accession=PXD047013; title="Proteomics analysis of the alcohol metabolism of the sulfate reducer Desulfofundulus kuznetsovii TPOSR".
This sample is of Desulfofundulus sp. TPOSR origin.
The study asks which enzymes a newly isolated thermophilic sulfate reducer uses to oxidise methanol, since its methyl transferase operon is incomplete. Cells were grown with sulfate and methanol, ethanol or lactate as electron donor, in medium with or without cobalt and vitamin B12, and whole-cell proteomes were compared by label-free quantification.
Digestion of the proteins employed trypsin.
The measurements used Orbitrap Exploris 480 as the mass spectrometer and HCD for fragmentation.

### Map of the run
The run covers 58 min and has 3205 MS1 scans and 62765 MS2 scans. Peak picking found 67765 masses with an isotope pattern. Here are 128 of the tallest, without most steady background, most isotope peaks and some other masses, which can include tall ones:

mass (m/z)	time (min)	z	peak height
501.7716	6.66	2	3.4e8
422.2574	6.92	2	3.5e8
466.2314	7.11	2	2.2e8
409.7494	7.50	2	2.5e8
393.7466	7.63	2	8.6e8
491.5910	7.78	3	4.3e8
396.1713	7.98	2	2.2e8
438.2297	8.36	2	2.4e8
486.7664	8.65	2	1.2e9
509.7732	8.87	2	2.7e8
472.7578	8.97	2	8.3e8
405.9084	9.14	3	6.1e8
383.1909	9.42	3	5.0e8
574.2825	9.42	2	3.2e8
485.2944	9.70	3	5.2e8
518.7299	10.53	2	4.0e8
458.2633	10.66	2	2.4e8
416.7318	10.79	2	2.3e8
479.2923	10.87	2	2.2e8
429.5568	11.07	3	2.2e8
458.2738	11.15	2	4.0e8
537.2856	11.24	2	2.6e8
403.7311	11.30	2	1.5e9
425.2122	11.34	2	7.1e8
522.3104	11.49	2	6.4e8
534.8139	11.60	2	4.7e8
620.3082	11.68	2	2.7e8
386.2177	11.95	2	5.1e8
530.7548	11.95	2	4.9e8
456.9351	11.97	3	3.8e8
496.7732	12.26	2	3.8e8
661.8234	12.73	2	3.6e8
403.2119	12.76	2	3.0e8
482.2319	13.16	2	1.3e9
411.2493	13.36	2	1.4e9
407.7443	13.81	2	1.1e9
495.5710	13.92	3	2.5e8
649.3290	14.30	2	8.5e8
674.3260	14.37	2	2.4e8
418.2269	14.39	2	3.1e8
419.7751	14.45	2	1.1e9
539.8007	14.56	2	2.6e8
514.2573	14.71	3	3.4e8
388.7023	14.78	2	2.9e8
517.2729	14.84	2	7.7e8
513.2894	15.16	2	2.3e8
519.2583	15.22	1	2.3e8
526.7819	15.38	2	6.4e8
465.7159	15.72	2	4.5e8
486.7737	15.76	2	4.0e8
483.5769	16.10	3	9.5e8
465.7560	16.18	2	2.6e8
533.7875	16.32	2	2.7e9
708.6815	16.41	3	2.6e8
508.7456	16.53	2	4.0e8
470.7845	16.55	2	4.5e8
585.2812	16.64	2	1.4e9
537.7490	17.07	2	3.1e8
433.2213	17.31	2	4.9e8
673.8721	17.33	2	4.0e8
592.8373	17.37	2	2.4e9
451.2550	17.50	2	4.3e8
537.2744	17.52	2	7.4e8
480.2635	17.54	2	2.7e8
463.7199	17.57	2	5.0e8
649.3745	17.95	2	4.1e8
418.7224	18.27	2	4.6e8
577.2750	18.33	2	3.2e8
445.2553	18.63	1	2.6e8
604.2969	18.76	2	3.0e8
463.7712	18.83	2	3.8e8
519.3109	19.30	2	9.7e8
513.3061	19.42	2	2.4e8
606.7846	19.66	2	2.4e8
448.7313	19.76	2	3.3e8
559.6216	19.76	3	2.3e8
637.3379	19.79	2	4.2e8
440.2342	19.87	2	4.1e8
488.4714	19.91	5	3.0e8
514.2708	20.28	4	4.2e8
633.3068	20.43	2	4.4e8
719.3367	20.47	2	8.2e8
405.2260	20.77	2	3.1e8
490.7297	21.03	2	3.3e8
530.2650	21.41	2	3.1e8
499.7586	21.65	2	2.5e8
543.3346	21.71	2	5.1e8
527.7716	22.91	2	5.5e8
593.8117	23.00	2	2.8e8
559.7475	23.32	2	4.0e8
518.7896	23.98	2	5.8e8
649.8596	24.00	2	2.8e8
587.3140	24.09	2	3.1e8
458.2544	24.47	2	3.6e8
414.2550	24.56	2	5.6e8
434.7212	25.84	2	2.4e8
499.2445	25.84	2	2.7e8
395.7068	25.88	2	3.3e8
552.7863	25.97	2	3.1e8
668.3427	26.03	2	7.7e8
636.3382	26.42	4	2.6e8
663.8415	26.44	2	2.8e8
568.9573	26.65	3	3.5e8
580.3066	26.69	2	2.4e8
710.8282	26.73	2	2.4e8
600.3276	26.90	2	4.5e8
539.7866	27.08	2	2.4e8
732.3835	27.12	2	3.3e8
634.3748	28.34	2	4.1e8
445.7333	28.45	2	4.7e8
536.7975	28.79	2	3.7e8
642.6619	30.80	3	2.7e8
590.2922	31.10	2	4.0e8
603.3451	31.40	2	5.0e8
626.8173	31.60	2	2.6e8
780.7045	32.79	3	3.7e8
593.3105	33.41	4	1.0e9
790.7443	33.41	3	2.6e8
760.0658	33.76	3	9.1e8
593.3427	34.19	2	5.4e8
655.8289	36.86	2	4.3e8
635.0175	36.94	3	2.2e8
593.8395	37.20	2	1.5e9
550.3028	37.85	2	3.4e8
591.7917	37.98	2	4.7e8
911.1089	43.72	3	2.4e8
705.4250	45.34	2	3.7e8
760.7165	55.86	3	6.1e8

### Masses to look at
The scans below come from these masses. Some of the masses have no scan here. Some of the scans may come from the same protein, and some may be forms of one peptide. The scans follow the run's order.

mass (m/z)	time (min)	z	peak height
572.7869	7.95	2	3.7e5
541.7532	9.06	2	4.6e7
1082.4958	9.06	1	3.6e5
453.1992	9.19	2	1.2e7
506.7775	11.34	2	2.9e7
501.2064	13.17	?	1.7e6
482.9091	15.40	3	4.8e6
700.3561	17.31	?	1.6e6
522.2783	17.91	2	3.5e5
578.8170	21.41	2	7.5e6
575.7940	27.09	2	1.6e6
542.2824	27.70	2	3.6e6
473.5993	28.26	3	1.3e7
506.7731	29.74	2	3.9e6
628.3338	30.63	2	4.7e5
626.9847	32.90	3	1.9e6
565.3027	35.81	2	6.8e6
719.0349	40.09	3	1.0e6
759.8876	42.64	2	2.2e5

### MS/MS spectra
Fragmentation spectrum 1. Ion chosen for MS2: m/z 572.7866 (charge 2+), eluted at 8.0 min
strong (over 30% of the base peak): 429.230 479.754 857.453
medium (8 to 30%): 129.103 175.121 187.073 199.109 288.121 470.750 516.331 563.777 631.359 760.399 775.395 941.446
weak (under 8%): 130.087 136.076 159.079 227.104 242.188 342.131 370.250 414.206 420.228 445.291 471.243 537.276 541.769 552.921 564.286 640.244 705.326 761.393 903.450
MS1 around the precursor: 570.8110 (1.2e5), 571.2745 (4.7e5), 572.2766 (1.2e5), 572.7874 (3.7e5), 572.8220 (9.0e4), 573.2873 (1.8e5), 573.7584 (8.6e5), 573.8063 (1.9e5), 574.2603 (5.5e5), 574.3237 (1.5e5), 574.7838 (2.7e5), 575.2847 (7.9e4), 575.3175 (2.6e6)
Peak labels: 175.121: y_1; 445.291: y_4; 516.331: y_5; 631.359: y_6; 760.399: y_7; 857.453: y_8; 429.230: y_8++; 479.754: y_9++; 187.073: b_2; 288.121: b_3; 420.228: y_8-H2O++; 470.750: y_9-H2O++; 471.243: y_9-NH3++; 159.079: a_2; 563.777: precursor-H2O++; 199.109: int TP; 227.104: int PE; 342.131: int PED
Proposed peptide: ADTPEDAAKAR (0.99)
From: Pyruvate, phosphate dikinase (SAMN02745219_00017, A0A1M6A5N3, Desulfofundulus thermosubterraneus)

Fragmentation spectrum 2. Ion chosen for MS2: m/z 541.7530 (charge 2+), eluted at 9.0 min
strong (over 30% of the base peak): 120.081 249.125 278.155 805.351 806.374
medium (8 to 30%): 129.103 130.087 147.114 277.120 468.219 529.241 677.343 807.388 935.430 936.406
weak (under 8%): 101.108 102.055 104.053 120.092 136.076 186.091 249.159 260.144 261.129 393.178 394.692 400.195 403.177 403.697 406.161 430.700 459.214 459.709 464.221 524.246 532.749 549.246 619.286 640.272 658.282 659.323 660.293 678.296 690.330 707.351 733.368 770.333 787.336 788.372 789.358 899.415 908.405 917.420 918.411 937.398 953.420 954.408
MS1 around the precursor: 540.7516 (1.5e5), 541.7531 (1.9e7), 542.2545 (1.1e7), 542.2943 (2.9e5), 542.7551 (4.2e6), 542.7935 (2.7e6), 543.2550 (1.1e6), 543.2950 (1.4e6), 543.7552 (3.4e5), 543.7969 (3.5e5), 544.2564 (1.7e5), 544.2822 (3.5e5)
Peak labels: 147.114: y_1; 278.155: y_2; 393.178: y_3; 464.221: y_4; 677.343: y_6; 403.697: y_7++; 935.430: y_8; 468.219: y_8++; 277.120: b_2; 406.161: b_3; 619.286: b_5; 690.330: b_6; 805.351: b_7; 403.177: b_7++; 129.103: y_1-H2O; 130.087: y_1-NH3; 260.144: y_2-H2O; 261.129: y_2-NH3; 788.372: y_7-H2O; 789.358: y_7-NH3; 394.692: y_7-H2O++; 917.420: y_8-H2O; 918.411: y_8-NH3; 459.214: y_8-H2O++; 459.709: y_8-NH3++; 787.336: b_7-H2O; 249.125: a_2; 532.749: precursor-H2O++; 400.195: int GRAD; 101.108: Imm-K; 102.055: Imm-E; 104.053: Imm-M; 120.081: Imm-F
Proposed peptide: FEEGRADMK (0.99)
From: Pyruvate, phosphate dikinase (SAMN02745219_00017, A0A1M6A5N3, Desulfofundulus thermosubterraneus)

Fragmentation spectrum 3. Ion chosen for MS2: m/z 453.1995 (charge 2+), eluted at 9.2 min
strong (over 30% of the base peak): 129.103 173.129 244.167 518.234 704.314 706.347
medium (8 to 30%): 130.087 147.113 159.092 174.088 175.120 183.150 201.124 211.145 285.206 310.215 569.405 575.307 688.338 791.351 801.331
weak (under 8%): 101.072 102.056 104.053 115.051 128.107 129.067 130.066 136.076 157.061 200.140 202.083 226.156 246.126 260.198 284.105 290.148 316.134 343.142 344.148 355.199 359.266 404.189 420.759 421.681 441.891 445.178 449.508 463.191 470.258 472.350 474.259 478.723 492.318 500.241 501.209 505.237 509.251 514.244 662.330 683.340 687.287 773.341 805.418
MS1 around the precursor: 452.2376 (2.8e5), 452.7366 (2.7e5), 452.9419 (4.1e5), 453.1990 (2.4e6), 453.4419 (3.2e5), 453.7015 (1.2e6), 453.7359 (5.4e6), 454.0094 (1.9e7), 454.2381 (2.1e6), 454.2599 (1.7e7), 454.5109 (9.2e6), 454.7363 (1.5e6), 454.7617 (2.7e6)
Peak labels: 175.120: y_1; 290.148: y_2; 404.189: y_3; 518.234: y_4; 704.314: y_5; 791.351: y_6; 202.083: b_2; 501.209: y_4-NH3; 687.287: y_5-NH3; 344.148: y_5-NH3++; 773.341: y_6-H2O; 174.088: a_2; 159.092: Imm-W
Proposed peptide: NSWNNDR (0.99)
From: Pyruvate, phosphate dikinase (SAMN02745219_00017, A0A1M6A5N3, Desulfofundulus thermosubterraneus)

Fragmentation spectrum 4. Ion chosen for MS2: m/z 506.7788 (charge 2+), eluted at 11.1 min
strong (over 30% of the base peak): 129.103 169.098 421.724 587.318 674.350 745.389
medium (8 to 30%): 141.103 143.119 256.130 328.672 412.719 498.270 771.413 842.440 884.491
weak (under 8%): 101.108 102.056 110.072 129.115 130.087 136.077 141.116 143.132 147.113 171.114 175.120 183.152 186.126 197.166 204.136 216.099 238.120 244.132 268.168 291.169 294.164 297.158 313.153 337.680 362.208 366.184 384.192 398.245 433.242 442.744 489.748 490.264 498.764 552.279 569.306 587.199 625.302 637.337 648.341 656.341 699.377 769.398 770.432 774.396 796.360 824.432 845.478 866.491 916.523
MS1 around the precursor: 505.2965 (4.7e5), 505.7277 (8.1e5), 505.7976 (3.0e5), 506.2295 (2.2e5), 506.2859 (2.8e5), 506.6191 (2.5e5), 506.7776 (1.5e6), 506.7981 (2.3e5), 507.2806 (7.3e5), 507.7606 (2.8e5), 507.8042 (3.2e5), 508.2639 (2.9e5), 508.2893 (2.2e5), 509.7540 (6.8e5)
Peak labels: 147.113: y_1; 204.136: y_2; 291.169: y_3; 362.208: y_4; 433.242: y_5; 490.264: y_6; 587.318: y_7; 294.164: y_7++; 674.350: y_8; 337.680: y_8++; 745.389: y_9; 842.440: y_10; 421.724: y_10++; 171.114: b_2; 268.168: b_3; 129.103: y_1-H2O; 130.087: y_1-NH3; 186.126: y_2-H2O; 569.306: y_7-H2O; 656.341: y_8-H2O; 328.672: y_8-H2O++; 824.432: y_10-H2O; 412.719: y_10-H2O++; 143.119: a_2; 498.270: precursor-NH3++; 141.103: int PA-CO; 169.098: int PA; 216.099: int ASG; 238.120: int PAS-H2O; 256.130: int PAS; 297.158: int PGAA; 313.153: int ASPG; 384.192: int PGAAS; 101.108: Imm-K
Proposed peptide: GLPASPGAASGK (0.99)
From: Pyruvate, phosphate dikinase (SAMN02745219_00017, A0A1M6A5N3, Desulfofundulus thermosubterraneus)

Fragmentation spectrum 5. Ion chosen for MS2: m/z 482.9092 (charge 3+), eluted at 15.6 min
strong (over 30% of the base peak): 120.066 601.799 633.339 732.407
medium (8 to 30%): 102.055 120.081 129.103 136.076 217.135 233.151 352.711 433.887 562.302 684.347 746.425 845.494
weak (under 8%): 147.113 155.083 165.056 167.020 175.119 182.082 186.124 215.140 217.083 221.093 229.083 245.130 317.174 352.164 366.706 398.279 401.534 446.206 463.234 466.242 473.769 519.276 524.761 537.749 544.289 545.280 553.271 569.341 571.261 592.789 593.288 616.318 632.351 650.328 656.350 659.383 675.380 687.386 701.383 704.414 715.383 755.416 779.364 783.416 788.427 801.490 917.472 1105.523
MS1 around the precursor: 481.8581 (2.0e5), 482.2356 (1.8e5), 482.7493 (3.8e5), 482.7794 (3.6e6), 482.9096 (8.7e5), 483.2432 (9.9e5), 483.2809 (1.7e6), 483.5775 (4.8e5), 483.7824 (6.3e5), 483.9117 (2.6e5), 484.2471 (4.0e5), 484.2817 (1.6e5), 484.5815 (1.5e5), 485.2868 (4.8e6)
Peak labels: 147.113: y_1; 659.383: y_5; 788.427: y_6; 917.472: y_7; 524.761: y_8++; 1105.523: y_9; 553.271: y_9++; 601.799: y_10++; 401.534: y_10+++; 650.328: y_11++; 433.887: y_11+++; 245.130: b_2; 129.103: y_1-H2O; 592.789: y_10-H2O++; 593.288: y_10-NH3++; 217.135: a_2; 102.055: Imm-E; 120.081: Imm-F
Proposed peptide: FPPGMEEQVREK (0.99)
From: Pyruvate, phosphate dikinase (SAMN02745219_00017, A0A1M6A5N3, Desulfofundulus thermosubterraneus)

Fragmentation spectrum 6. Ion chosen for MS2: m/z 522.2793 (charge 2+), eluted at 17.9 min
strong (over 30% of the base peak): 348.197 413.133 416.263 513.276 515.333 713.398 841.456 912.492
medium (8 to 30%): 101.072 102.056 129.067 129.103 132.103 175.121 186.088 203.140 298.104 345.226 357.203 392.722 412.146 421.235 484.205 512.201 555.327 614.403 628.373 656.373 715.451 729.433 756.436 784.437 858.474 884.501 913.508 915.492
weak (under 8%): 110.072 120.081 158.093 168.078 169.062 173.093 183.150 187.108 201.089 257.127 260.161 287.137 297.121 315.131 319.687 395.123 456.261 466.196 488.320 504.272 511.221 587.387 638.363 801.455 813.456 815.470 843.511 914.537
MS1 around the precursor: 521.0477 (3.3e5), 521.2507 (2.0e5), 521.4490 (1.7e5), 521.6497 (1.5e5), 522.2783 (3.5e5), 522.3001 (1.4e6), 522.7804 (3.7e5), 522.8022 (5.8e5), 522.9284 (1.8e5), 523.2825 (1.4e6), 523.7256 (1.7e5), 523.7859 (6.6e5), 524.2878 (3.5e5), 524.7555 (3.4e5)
Peak labels: 175.121: y_1; 345.226: y_3; 416.263: y_4; 515.333: y_5; 614.403: y_6; 729.433: y_7; 858.474: y_8; 915.492: y_9; 186.088: b_2; 315.131: b_3; 841.456: y_8-NH3; 168.078: b_2-H2O; 169.062: b_2-NH3; 297.121: b_3-H2O; 298.104: b_3-NH3; 412.146: b_4-H2O; 413.133: b_4-NH3; 511.221: b_5-H2O; 512.201: b_5-NH3; 101.072: a_1; 158.093: a_2; 287.137: a_3; 513.276: precursor-H2O++; 129.067: int AG; 102.056: Imm-E
Proposed peptide: QGEDVVAGIR (0.99)
From: Pyruvate, phosphate dikinase (SAMN02745219_00017, A0A1M6A5N3, Desulfofundulus thermosubterraneus)

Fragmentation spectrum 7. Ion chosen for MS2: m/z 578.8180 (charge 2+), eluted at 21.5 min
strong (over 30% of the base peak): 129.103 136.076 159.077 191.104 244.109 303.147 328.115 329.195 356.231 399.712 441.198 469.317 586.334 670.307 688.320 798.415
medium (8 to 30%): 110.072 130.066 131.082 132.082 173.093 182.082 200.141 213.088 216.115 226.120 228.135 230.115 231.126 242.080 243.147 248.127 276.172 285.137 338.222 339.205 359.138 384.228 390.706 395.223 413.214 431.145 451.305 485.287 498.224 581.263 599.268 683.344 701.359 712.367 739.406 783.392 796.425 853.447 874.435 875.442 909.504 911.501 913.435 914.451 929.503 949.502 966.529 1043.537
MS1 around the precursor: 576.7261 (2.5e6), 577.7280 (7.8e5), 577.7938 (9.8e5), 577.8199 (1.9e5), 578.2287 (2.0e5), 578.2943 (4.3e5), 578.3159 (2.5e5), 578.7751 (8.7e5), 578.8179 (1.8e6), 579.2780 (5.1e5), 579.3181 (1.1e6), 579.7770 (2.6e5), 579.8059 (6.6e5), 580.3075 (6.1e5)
Peak labels: 191.104: y_2; 248.127: y_3; 688.320: y_7; 929.503: y_9; 1043.537: y_10; 228.135: b_2; 356.231: b_3; 469.317: b_4; 796.425: b_7; 909.504: b_8; 966.529: b_9; 173.093: y_2-H2O; 230.115: y_3-H2O; 670.307: y_7-H2O; 783.392: y_8-H2O; 911.501: y_9-H2O; 338.222: b_3-H2O; 339.205: b_3-NH3; 451.305: b_4-H2O; 949.502: b_9-NH3; 200.141: a_2; 328.115: int PDD; 441.198: int IPDD; 498.224: int PDDLG; 599.268: int PDDLGT
Proposed peptide: INKIPDDLGTA (0.99)
From: Pyruvate, phosphate dikinase (SAMN02745219_00017, A0A1M6A5N3, Desulfofundulus thermosubterraneus)

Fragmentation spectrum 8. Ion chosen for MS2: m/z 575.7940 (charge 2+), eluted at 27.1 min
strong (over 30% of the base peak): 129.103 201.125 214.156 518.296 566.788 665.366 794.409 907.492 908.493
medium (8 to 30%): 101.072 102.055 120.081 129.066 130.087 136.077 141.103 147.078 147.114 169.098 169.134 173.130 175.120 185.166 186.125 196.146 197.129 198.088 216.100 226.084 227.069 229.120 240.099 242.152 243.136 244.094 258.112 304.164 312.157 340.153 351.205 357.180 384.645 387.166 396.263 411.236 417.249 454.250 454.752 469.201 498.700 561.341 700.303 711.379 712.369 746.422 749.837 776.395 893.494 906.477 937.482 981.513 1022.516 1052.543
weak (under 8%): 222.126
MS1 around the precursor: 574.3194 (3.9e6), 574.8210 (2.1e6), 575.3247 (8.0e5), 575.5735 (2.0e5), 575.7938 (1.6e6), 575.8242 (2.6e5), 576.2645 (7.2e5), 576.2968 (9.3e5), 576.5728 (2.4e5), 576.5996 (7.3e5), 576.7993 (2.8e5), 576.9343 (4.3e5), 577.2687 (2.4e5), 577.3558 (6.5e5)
Peak labels: 175.120: y_1; 304.164: y_2; 417.249: y_3; 518.296: y_4; 665.366: y_5; 794.409: y_6; 907.492: y_7; 454.250: y_7++; 1022.516: y_8; 244.094: b_2; 357.180: b_3; 776.395: y_6-H2O; 226.084: b_2-H2O; 227.069: b_2-NH3; 340.153: b_3-NH3; 469.201: b_4-NH3; 101.072: a_1; 216.100: a_2; 566.788: precursor-H2O++; 201.125: int DI-CO; 229.120: int DI; 243.136: int IE; 102.055: Imm-E; 120.081: Imm-F
Proposed peptide: QDIEFTIER (0.99)
From: Pyruvate, phosphate dikinase (SAMN02745219_00017, A0A1M6A5N3, Desulfofundulus thermosubterraneus)

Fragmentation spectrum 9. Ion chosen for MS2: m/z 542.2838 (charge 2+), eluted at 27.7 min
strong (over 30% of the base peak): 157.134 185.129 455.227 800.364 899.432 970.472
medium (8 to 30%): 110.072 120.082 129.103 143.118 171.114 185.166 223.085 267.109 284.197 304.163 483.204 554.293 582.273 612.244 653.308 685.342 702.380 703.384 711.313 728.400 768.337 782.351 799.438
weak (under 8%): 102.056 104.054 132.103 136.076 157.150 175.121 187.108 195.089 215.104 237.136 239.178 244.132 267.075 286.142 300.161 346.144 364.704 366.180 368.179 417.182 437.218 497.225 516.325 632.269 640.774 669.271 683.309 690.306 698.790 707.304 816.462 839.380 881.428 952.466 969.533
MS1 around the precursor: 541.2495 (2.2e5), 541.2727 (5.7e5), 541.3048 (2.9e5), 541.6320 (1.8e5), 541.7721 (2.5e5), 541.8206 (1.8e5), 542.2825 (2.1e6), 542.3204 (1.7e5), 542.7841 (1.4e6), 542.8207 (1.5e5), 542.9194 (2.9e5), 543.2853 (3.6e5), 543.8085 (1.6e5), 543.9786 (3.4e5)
Peak labels: 132.103: y_1; 455.227: y_4; 554.293: y_5; 685.342: y_6; 800.364: y_7; 899.432: y_8; 970.472: y_9; 185.129: b_2; 284.197: b_3; 952.466: b_9; 171.114: y_2-H2O; 300.161: y_3-H2O; 437.218: y_4-H2O; 782.351: y_7-H2O; 881.428: y_8-H2O; 157.134: a_2; 187.108: int VD-CO; 215.104: int VD; 237.136: int VH; 267.109: int HE; 286.142: int AVD; 346.144: int VDM; 366.180: int VHE; 368.179: int MVH; 417.182: int AVDM; 483.204: int DMVH; 102.056: Imm-E; 104.054: Imm-M; 110.072: Imm-H
Proposed peptide: IAVDMVHEGL (0.99)
From: Pyruvate, phosphate dikinase (SAMN02745219_00017, A0A1M6A5N3, Desulfofundulus thermosubterraneus)

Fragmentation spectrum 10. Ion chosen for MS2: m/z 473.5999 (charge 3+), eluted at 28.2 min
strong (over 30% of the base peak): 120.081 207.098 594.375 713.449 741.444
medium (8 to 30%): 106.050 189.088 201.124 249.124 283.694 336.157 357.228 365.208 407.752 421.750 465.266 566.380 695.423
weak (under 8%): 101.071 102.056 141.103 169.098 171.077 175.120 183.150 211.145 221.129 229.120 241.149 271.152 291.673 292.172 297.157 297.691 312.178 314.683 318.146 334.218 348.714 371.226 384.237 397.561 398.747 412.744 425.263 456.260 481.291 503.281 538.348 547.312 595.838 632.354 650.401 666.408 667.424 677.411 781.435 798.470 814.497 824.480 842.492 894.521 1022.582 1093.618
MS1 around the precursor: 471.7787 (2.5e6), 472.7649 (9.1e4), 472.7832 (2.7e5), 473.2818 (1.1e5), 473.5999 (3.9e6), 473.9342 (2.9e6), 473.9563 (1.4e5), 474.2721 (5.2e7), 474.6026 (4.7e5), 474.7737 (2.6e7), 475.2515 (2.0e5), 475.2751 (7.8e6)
Peak labels: 175.120: y_1; 312.178: y_2; 425.263: y_3; 538.348: y_4; 666.408: y_5; 781.435: y_6; 894.521: y_7; 1022.582: y_8; 1093.618: y_9; 547.312: y_9++; 365.208: y_9+++; 595.838: y_10++; 397.561: y_10+++; 229.120: b_2; 503.281: y_8-NH3++; 201.124: a_2; 101.071: Imm-Q; 102.056: Imm-E
Proposed peptide: VEPAQLDQLLHR (0.90)
From: Pyruvate, phosphate dikinase (SAMN02745219_00017, A0A1M6A5N3, Desulfofundulus thermosubterraneus)

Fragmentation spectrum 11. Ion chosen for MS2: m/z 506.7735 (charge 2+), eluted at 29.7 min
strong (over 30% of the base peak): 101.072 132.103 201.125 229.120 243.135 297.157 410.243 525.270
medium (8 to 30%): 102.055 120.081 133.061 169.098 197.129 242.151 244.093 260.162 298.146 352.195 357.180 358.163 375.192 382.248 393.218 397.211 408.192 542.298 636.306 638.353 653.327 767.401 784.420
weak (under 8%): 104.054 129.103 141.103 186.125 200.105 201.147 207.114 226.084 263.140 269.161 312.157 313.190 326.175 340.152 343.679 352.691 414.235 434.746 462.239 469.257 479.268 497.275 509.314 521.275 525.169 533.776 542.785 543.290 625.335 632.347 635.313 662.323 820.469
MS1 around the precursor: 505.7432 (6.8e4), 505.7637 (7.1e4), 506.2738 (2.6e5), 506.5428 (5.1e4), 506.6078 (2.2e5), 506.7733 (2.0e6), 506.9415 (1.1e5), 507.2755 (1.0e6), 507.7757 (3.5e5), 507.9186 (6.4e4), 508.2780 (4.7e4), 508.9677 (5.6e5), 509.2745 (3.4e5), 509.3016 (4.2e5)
Compared with scan 10, this peptide measures about 406.25 Da lighter. Shared peaks include scan 10's b_2. Shifted by that mass: that scan's y_4 to 132.103 (y_1 here), y_5 to 260.162 (y_2 here), y_6 to 375.192 (y_3 here).
Peak labels: 132.103: y_1; 260.162: y_2; 375.192: y_3; 784.420: y_7; 229.120: b_2; 326.175: b_3; 397.211: b_4; 525.270: b_5; 638.353: b_6; 242.151: y_2-H2O; 243.135: y_2-NH3; 357.180: y_3-H2O; 358.163: y_3-NH3; 767.401: y_7-NH3; 201.125: a_2; 497.275: a_5; 141.103: int PA-CO; 169.098: int PA; 200.105: int AQ; 244.093: int DQ; 297.157: int PAQ; 313.190: int AQL; 410.243: int PAQL; 653.327: int PAQLDQ; 101.072: Imm-Q; 102.055: Imm-E
Proposed peptide: VEPAQLDQL (0.99)
From: Pyruvate, phosphate dikinase (SAMN02745219_00017, A0A1M6A5N3, Desulfofundulus thermosubterraneus)

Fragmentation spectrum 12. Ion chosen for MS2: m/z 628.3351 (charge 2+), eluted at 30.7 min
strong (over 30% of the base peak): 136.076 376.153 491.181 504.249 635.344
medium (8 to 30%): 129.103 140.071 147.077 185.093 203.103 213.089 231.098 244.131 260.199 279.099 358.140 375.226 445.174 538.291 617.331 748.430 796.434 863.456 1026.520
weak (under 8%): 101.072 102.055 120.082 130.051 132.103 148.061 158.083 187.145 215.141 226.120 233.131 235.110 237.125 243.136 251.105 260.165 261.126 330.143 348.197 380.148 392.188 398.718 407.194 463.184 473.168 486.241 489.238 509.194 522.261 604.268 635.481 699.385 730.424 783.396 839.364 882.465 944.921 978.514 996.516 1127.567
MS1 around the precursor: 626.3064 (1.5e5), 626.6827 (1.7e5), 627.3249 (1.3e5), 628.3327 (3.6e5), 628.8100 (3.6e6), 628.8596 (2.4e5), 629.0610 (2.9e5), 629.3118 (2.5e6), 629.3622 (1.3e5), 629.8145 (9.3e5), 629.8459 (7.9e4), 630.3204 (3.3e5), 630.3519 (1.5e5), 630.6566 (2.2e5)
Peak labels: 147.077: y_1; 260.165: y_2; 783.396: b_8; 882.465: b_9; 996.516: b_10; 130.051: y_1-NH3; 243.136: y_2-NH3; 978.514: b_10-H2O; 101.072: Imm-Q
Proposed peptide: IPDDLGTAVNIQ (0.60)
From: Pyruvate, phosphate dikinase (SAMN02745219_00017, A0A1M6A5N3, Desulfofundulus thermosubterraneus), if the peptide is right

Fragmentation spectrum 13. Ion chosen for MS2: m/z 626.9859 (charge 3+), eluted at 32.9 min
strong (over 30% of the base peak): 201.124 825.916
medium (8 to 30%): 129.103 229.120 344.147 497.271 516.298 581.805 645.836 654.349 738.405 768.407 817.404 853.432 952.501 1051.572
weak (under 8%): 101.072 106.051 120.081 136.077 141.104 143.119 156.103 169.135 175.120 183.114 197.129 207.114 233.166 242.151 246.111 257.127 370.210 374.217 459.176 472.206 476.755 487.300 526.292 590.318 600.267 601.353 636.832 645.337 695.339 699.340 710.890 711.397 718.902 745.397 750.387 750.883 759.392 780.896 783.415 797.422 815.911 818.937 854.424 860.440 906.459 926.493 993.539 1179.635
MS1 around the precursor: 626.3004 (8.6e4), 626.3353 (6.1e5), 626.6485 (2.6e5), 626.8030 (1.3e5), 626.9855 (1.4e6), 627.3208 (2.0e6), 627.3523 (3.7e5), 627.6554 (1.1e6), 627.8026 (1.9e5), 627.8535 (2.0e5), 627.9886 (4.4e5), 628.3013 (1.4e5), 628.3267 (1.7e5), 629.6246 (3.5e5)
Peak labels: 175.120: y_1; 374.217: y_3; 487.300: y_4; 601.353: y_5; 738.405: y_6; 853.432: y_7; 952.501: y_8; 476.755: y_8++; 1051.572: y_9; 526.292: y_9++; 1179.635: y_10; 590.318: y_10++; 654.349: y_11++; 710.890: y_12++; 768.407: y_13++; 825.916: y_14++; 229.120: b_2; 344.147: b_3; 459.176: b_4; 581.805: y_10-NH3++; 645.337: y_11-H2O++; 645.836: y_11-NH3++; 759.392: y_13-H2O++; 817.404: y_14-NH3++; 201.124: a_2; 242.151: int LQ; 257.127: int QQ; 370.210: int LQQ; 472.206: int DDLQ; 101.072: Imm-Q; 711.397: y_12++ iso1
Proposed peptide: DIDDLQQVVDHNLAQR (0.99)
From: Glutamyl-tRNA reductase (hemA, A0A1M6L6Y1, Desulfofundulus thermosubterraneus)

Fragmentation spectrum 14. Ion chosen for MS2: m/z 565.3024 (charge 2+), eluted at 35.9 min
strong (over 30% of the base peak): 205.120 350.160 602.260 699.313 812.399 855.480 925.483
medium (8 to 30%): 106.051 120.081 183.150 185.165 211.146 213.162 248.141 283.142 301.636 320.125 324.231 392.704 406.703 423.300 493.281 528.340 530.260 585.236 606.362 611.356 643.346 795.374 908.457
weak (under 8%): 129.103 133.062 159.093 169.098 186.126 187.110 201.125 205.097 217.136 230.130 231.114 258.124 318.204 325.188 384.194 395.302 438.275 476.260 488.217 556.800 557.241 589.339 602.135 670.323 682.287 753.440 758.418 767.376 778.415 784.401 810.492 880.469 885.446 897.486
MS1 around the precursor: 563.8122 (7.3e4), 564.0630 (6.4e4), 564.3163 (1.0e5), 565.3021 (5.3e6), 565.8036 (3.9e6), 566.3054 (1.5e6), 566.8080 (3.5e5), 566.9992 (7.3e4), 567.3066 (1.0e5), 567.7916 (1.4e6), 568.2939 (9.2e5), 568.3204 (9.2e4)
Peak labels: 106.051: y_1; 205.120: y_2; 318.204: y_3; 528.340: y_5; 205.097: b_2; 320.125: b_3; 488.217: b_5; 602.260: b_6; 699.313: b_7; 812.399: b_8; 925.483: b_9; 187.110: y_2-H2O; 585.236: b_6-NH3; 682.287: b_7-NH3; 795.374: b_8-NH3; 908.457: b_9-NH3; 784.401: a_8; 897.486: a_9; 169.098: int PA; 183.150: int PL-CO; 185.165: int LV-CO; 211.146: int PL; 213.162: int LV; 283.142: int PAN; 324.231: int PLL; 325.188: int NPL; 423.300: int PLLV; 438.275: int NPLL; 493.281: int PANPL; 606.362: int PANPLL; 120.081: Imm-F
Proposed peptide: FGDPANPLLVS (0.99)
From: Pyruvate, phosphate dikinase (SAMN02745219_00017, A0A1M6A5N3, Desulfofundulus thermosubterraneus)

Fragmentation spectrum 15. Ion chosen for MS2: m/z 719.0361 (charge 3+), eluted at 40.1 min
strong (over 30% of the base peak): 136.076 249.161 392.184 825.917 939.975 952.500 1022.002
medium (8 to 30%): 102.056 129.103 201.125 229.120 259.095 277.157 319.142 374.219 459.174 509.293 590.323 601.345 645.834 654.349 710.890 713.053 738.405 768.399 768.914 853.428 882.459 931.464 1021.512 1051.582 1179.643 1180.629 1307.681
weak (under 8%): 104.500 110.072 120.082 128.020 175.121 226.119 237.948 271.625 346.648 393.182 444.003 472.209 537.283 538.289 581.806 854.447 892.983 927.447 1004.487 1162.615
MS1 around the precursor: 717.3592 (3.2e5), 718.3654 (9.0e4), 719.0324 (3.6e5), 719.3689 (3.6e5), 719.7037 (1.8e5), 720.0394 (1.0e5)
Relative to scan 13, this peptide measures about 276.15 Da heavier. The peaks in common include that scan's y_8, y_9, y_10, y_10++, y_11++, y_12++, y_13++ and y_14++.
Peak labels: 175.121: y_1; 374.219: y_3; 601.345: y_5; 738.405: y_6; 853.428: y_7; 952.500: y_8; 1051.582: y_9; 1179.643: y_10; 590.323: y_10++; 1307.681: y_11; 654.349: y_11++; 710.890: y_12++; 768.399: y_13++; 825.917: y_14++; 882.459: y_15++; 939.975: y_16++; 1021.512: y_17++; 277.157: b_2; 392.184: b_3; 1162.615: y_10-NH3; 581.806: y_10-NH3++; 645.834: y_11-NH3++; 931.464: y_16-NH3++; 249.161: a_2; 201.125: int DI-CO; 229.120: int DI; 459.174: int DIDD; 472.209: int DDLQ; 110.072: Imm-H; 136.076: Imm-Y
Proposed peptide: LYDIDDLQQVVDHNLAQR (0.99)
From: Glutamyl-tRNA reductase (hemA, A0A1M6L6Y1, Desulfofundulus thermosubterraneus)

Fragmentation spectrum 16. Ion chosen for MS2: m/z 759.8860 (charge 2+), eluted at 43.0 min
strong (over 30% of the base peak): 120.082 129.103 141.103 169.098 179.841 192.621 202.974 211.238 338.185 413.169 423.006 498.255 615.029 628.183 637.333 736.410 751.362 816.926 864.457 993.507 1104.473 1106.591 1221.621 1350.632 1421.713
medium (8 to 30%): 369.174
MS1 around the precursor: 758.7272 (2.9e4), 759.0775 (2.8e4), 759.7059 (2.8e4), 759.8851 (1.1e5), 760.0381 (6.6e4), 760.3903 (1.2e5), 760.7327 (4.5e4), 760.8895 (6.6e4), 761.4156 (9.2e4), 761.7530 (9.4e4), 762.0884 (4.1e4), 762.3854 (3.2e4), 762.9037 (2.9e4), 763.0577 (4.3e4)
Peak labels: 338.185: y_2; 637.333: y_5; 736.410: y_6; 864.457: y_7; 993.507: y_8; 1106.591: y_9; 1221.621: y_10; 1421.713: y_12; 169.098: b_2; 413.169: b_4; 141.103: a_2; 751.362: precursor-NH3++
Proposed peptide: PAEDLEQVVAEYR (0.90)
From: Pyruvate, phosphate dikinase (SAMN02745219_00017, A0A1M6A5N3, Desulfofundulus thermosubterraneus)

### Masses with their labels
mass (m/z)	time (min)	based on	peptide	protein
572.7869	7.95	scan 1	ADTPEDAAKAR	Pyruvate, phosphate dikinase (A0A1M6A5N3)
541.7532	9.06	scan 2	FEEGRADMK	Pyruvate, phosphate dikinase (A0A1M6A5N3)
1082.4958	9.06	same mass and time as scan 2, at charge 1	FEEGRADMK	Pyruvate, phosphate dikinase (A0A1M6A5N3)
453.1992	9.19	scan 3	NSWNNDR	Pyruvate, phosphate dikinase (A0A1M6A5N3)
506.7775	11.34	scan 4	GLPASPGAASGK	Pyruvate, phosphate dikinase (A0A1M6A5N3)
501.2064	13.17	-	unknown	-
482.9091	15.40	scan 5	FPPGMEEQVREK	Pyruvate, phosphate dikinase (A0A1M6A5N3)
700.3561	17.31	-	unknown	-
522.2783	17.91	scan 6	QGEDVVAGIR	Pyruvate, phosphate dikinase (A0A1M6A5N3)
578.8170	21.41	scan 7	INKIPDDLGTA	Pyruvate, phosphate dikinase (A0A1M6A5N3)
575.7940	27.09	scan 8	QDIEFTIER	Pyruvate, phosphate dikinase (A0A1M6A5N3)
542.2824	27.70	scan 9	IAVDMVHEGL	Pyruvate, phosphate dikinase (A0A1M6A5N3)
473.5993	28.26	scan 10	VEPAQLDQLLHR	Pyruvate, phosphate dikinase (A0A1M6A5N3)
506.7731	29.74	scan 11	VEPAQLDQL	Pyruvate, phosphate dikinase (A0A1M6A5N3)
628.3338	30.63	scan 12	IPDDLGTAVNIQ (uncertain)	Pyruvate, phosphate dikinase (A0A1M6A5N3), if the peptide is right
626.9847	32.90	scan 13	DIDDLQQVVDHNLAQR	hemA
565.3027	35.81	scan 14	FGDPANPLLVS	Pyruvate, phosphate dikinase (A0A1M6A5N3)
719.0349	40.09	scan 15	LYDIDDLQQVVDHNLAQR	hemA
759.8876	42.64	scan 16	PAEDLEQVVAEYR	Pyruvate, phosphate dikinase (A0A1M6A5N3)

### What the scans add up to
- Scans 1, 2, 3, 4, 5, 6, 7, 8, 9, 10, 11, 14 and 16: 13 peptides of Pyruvate, phosphate dikinase (SAMN02745219_00017, A0A1M6A5N3, Desulfofundulus thermosubterraneus). These scans cover residues 10-18, 59-70, 82-92, 173-185, 213-219, 226-236, 277-286, 320-328, 349-358, 368-379, 393-404 and 538-548 of its 880 residues. Scan 12 may belong here too.
- Scans 13 and 15: 2 peptides of Glutamyl-tRNA reductase (hemA, A0A1M6L6Y1, Desulfofundulus thermosubterraneus). These scans cover residues 297-314 of its 441 residues.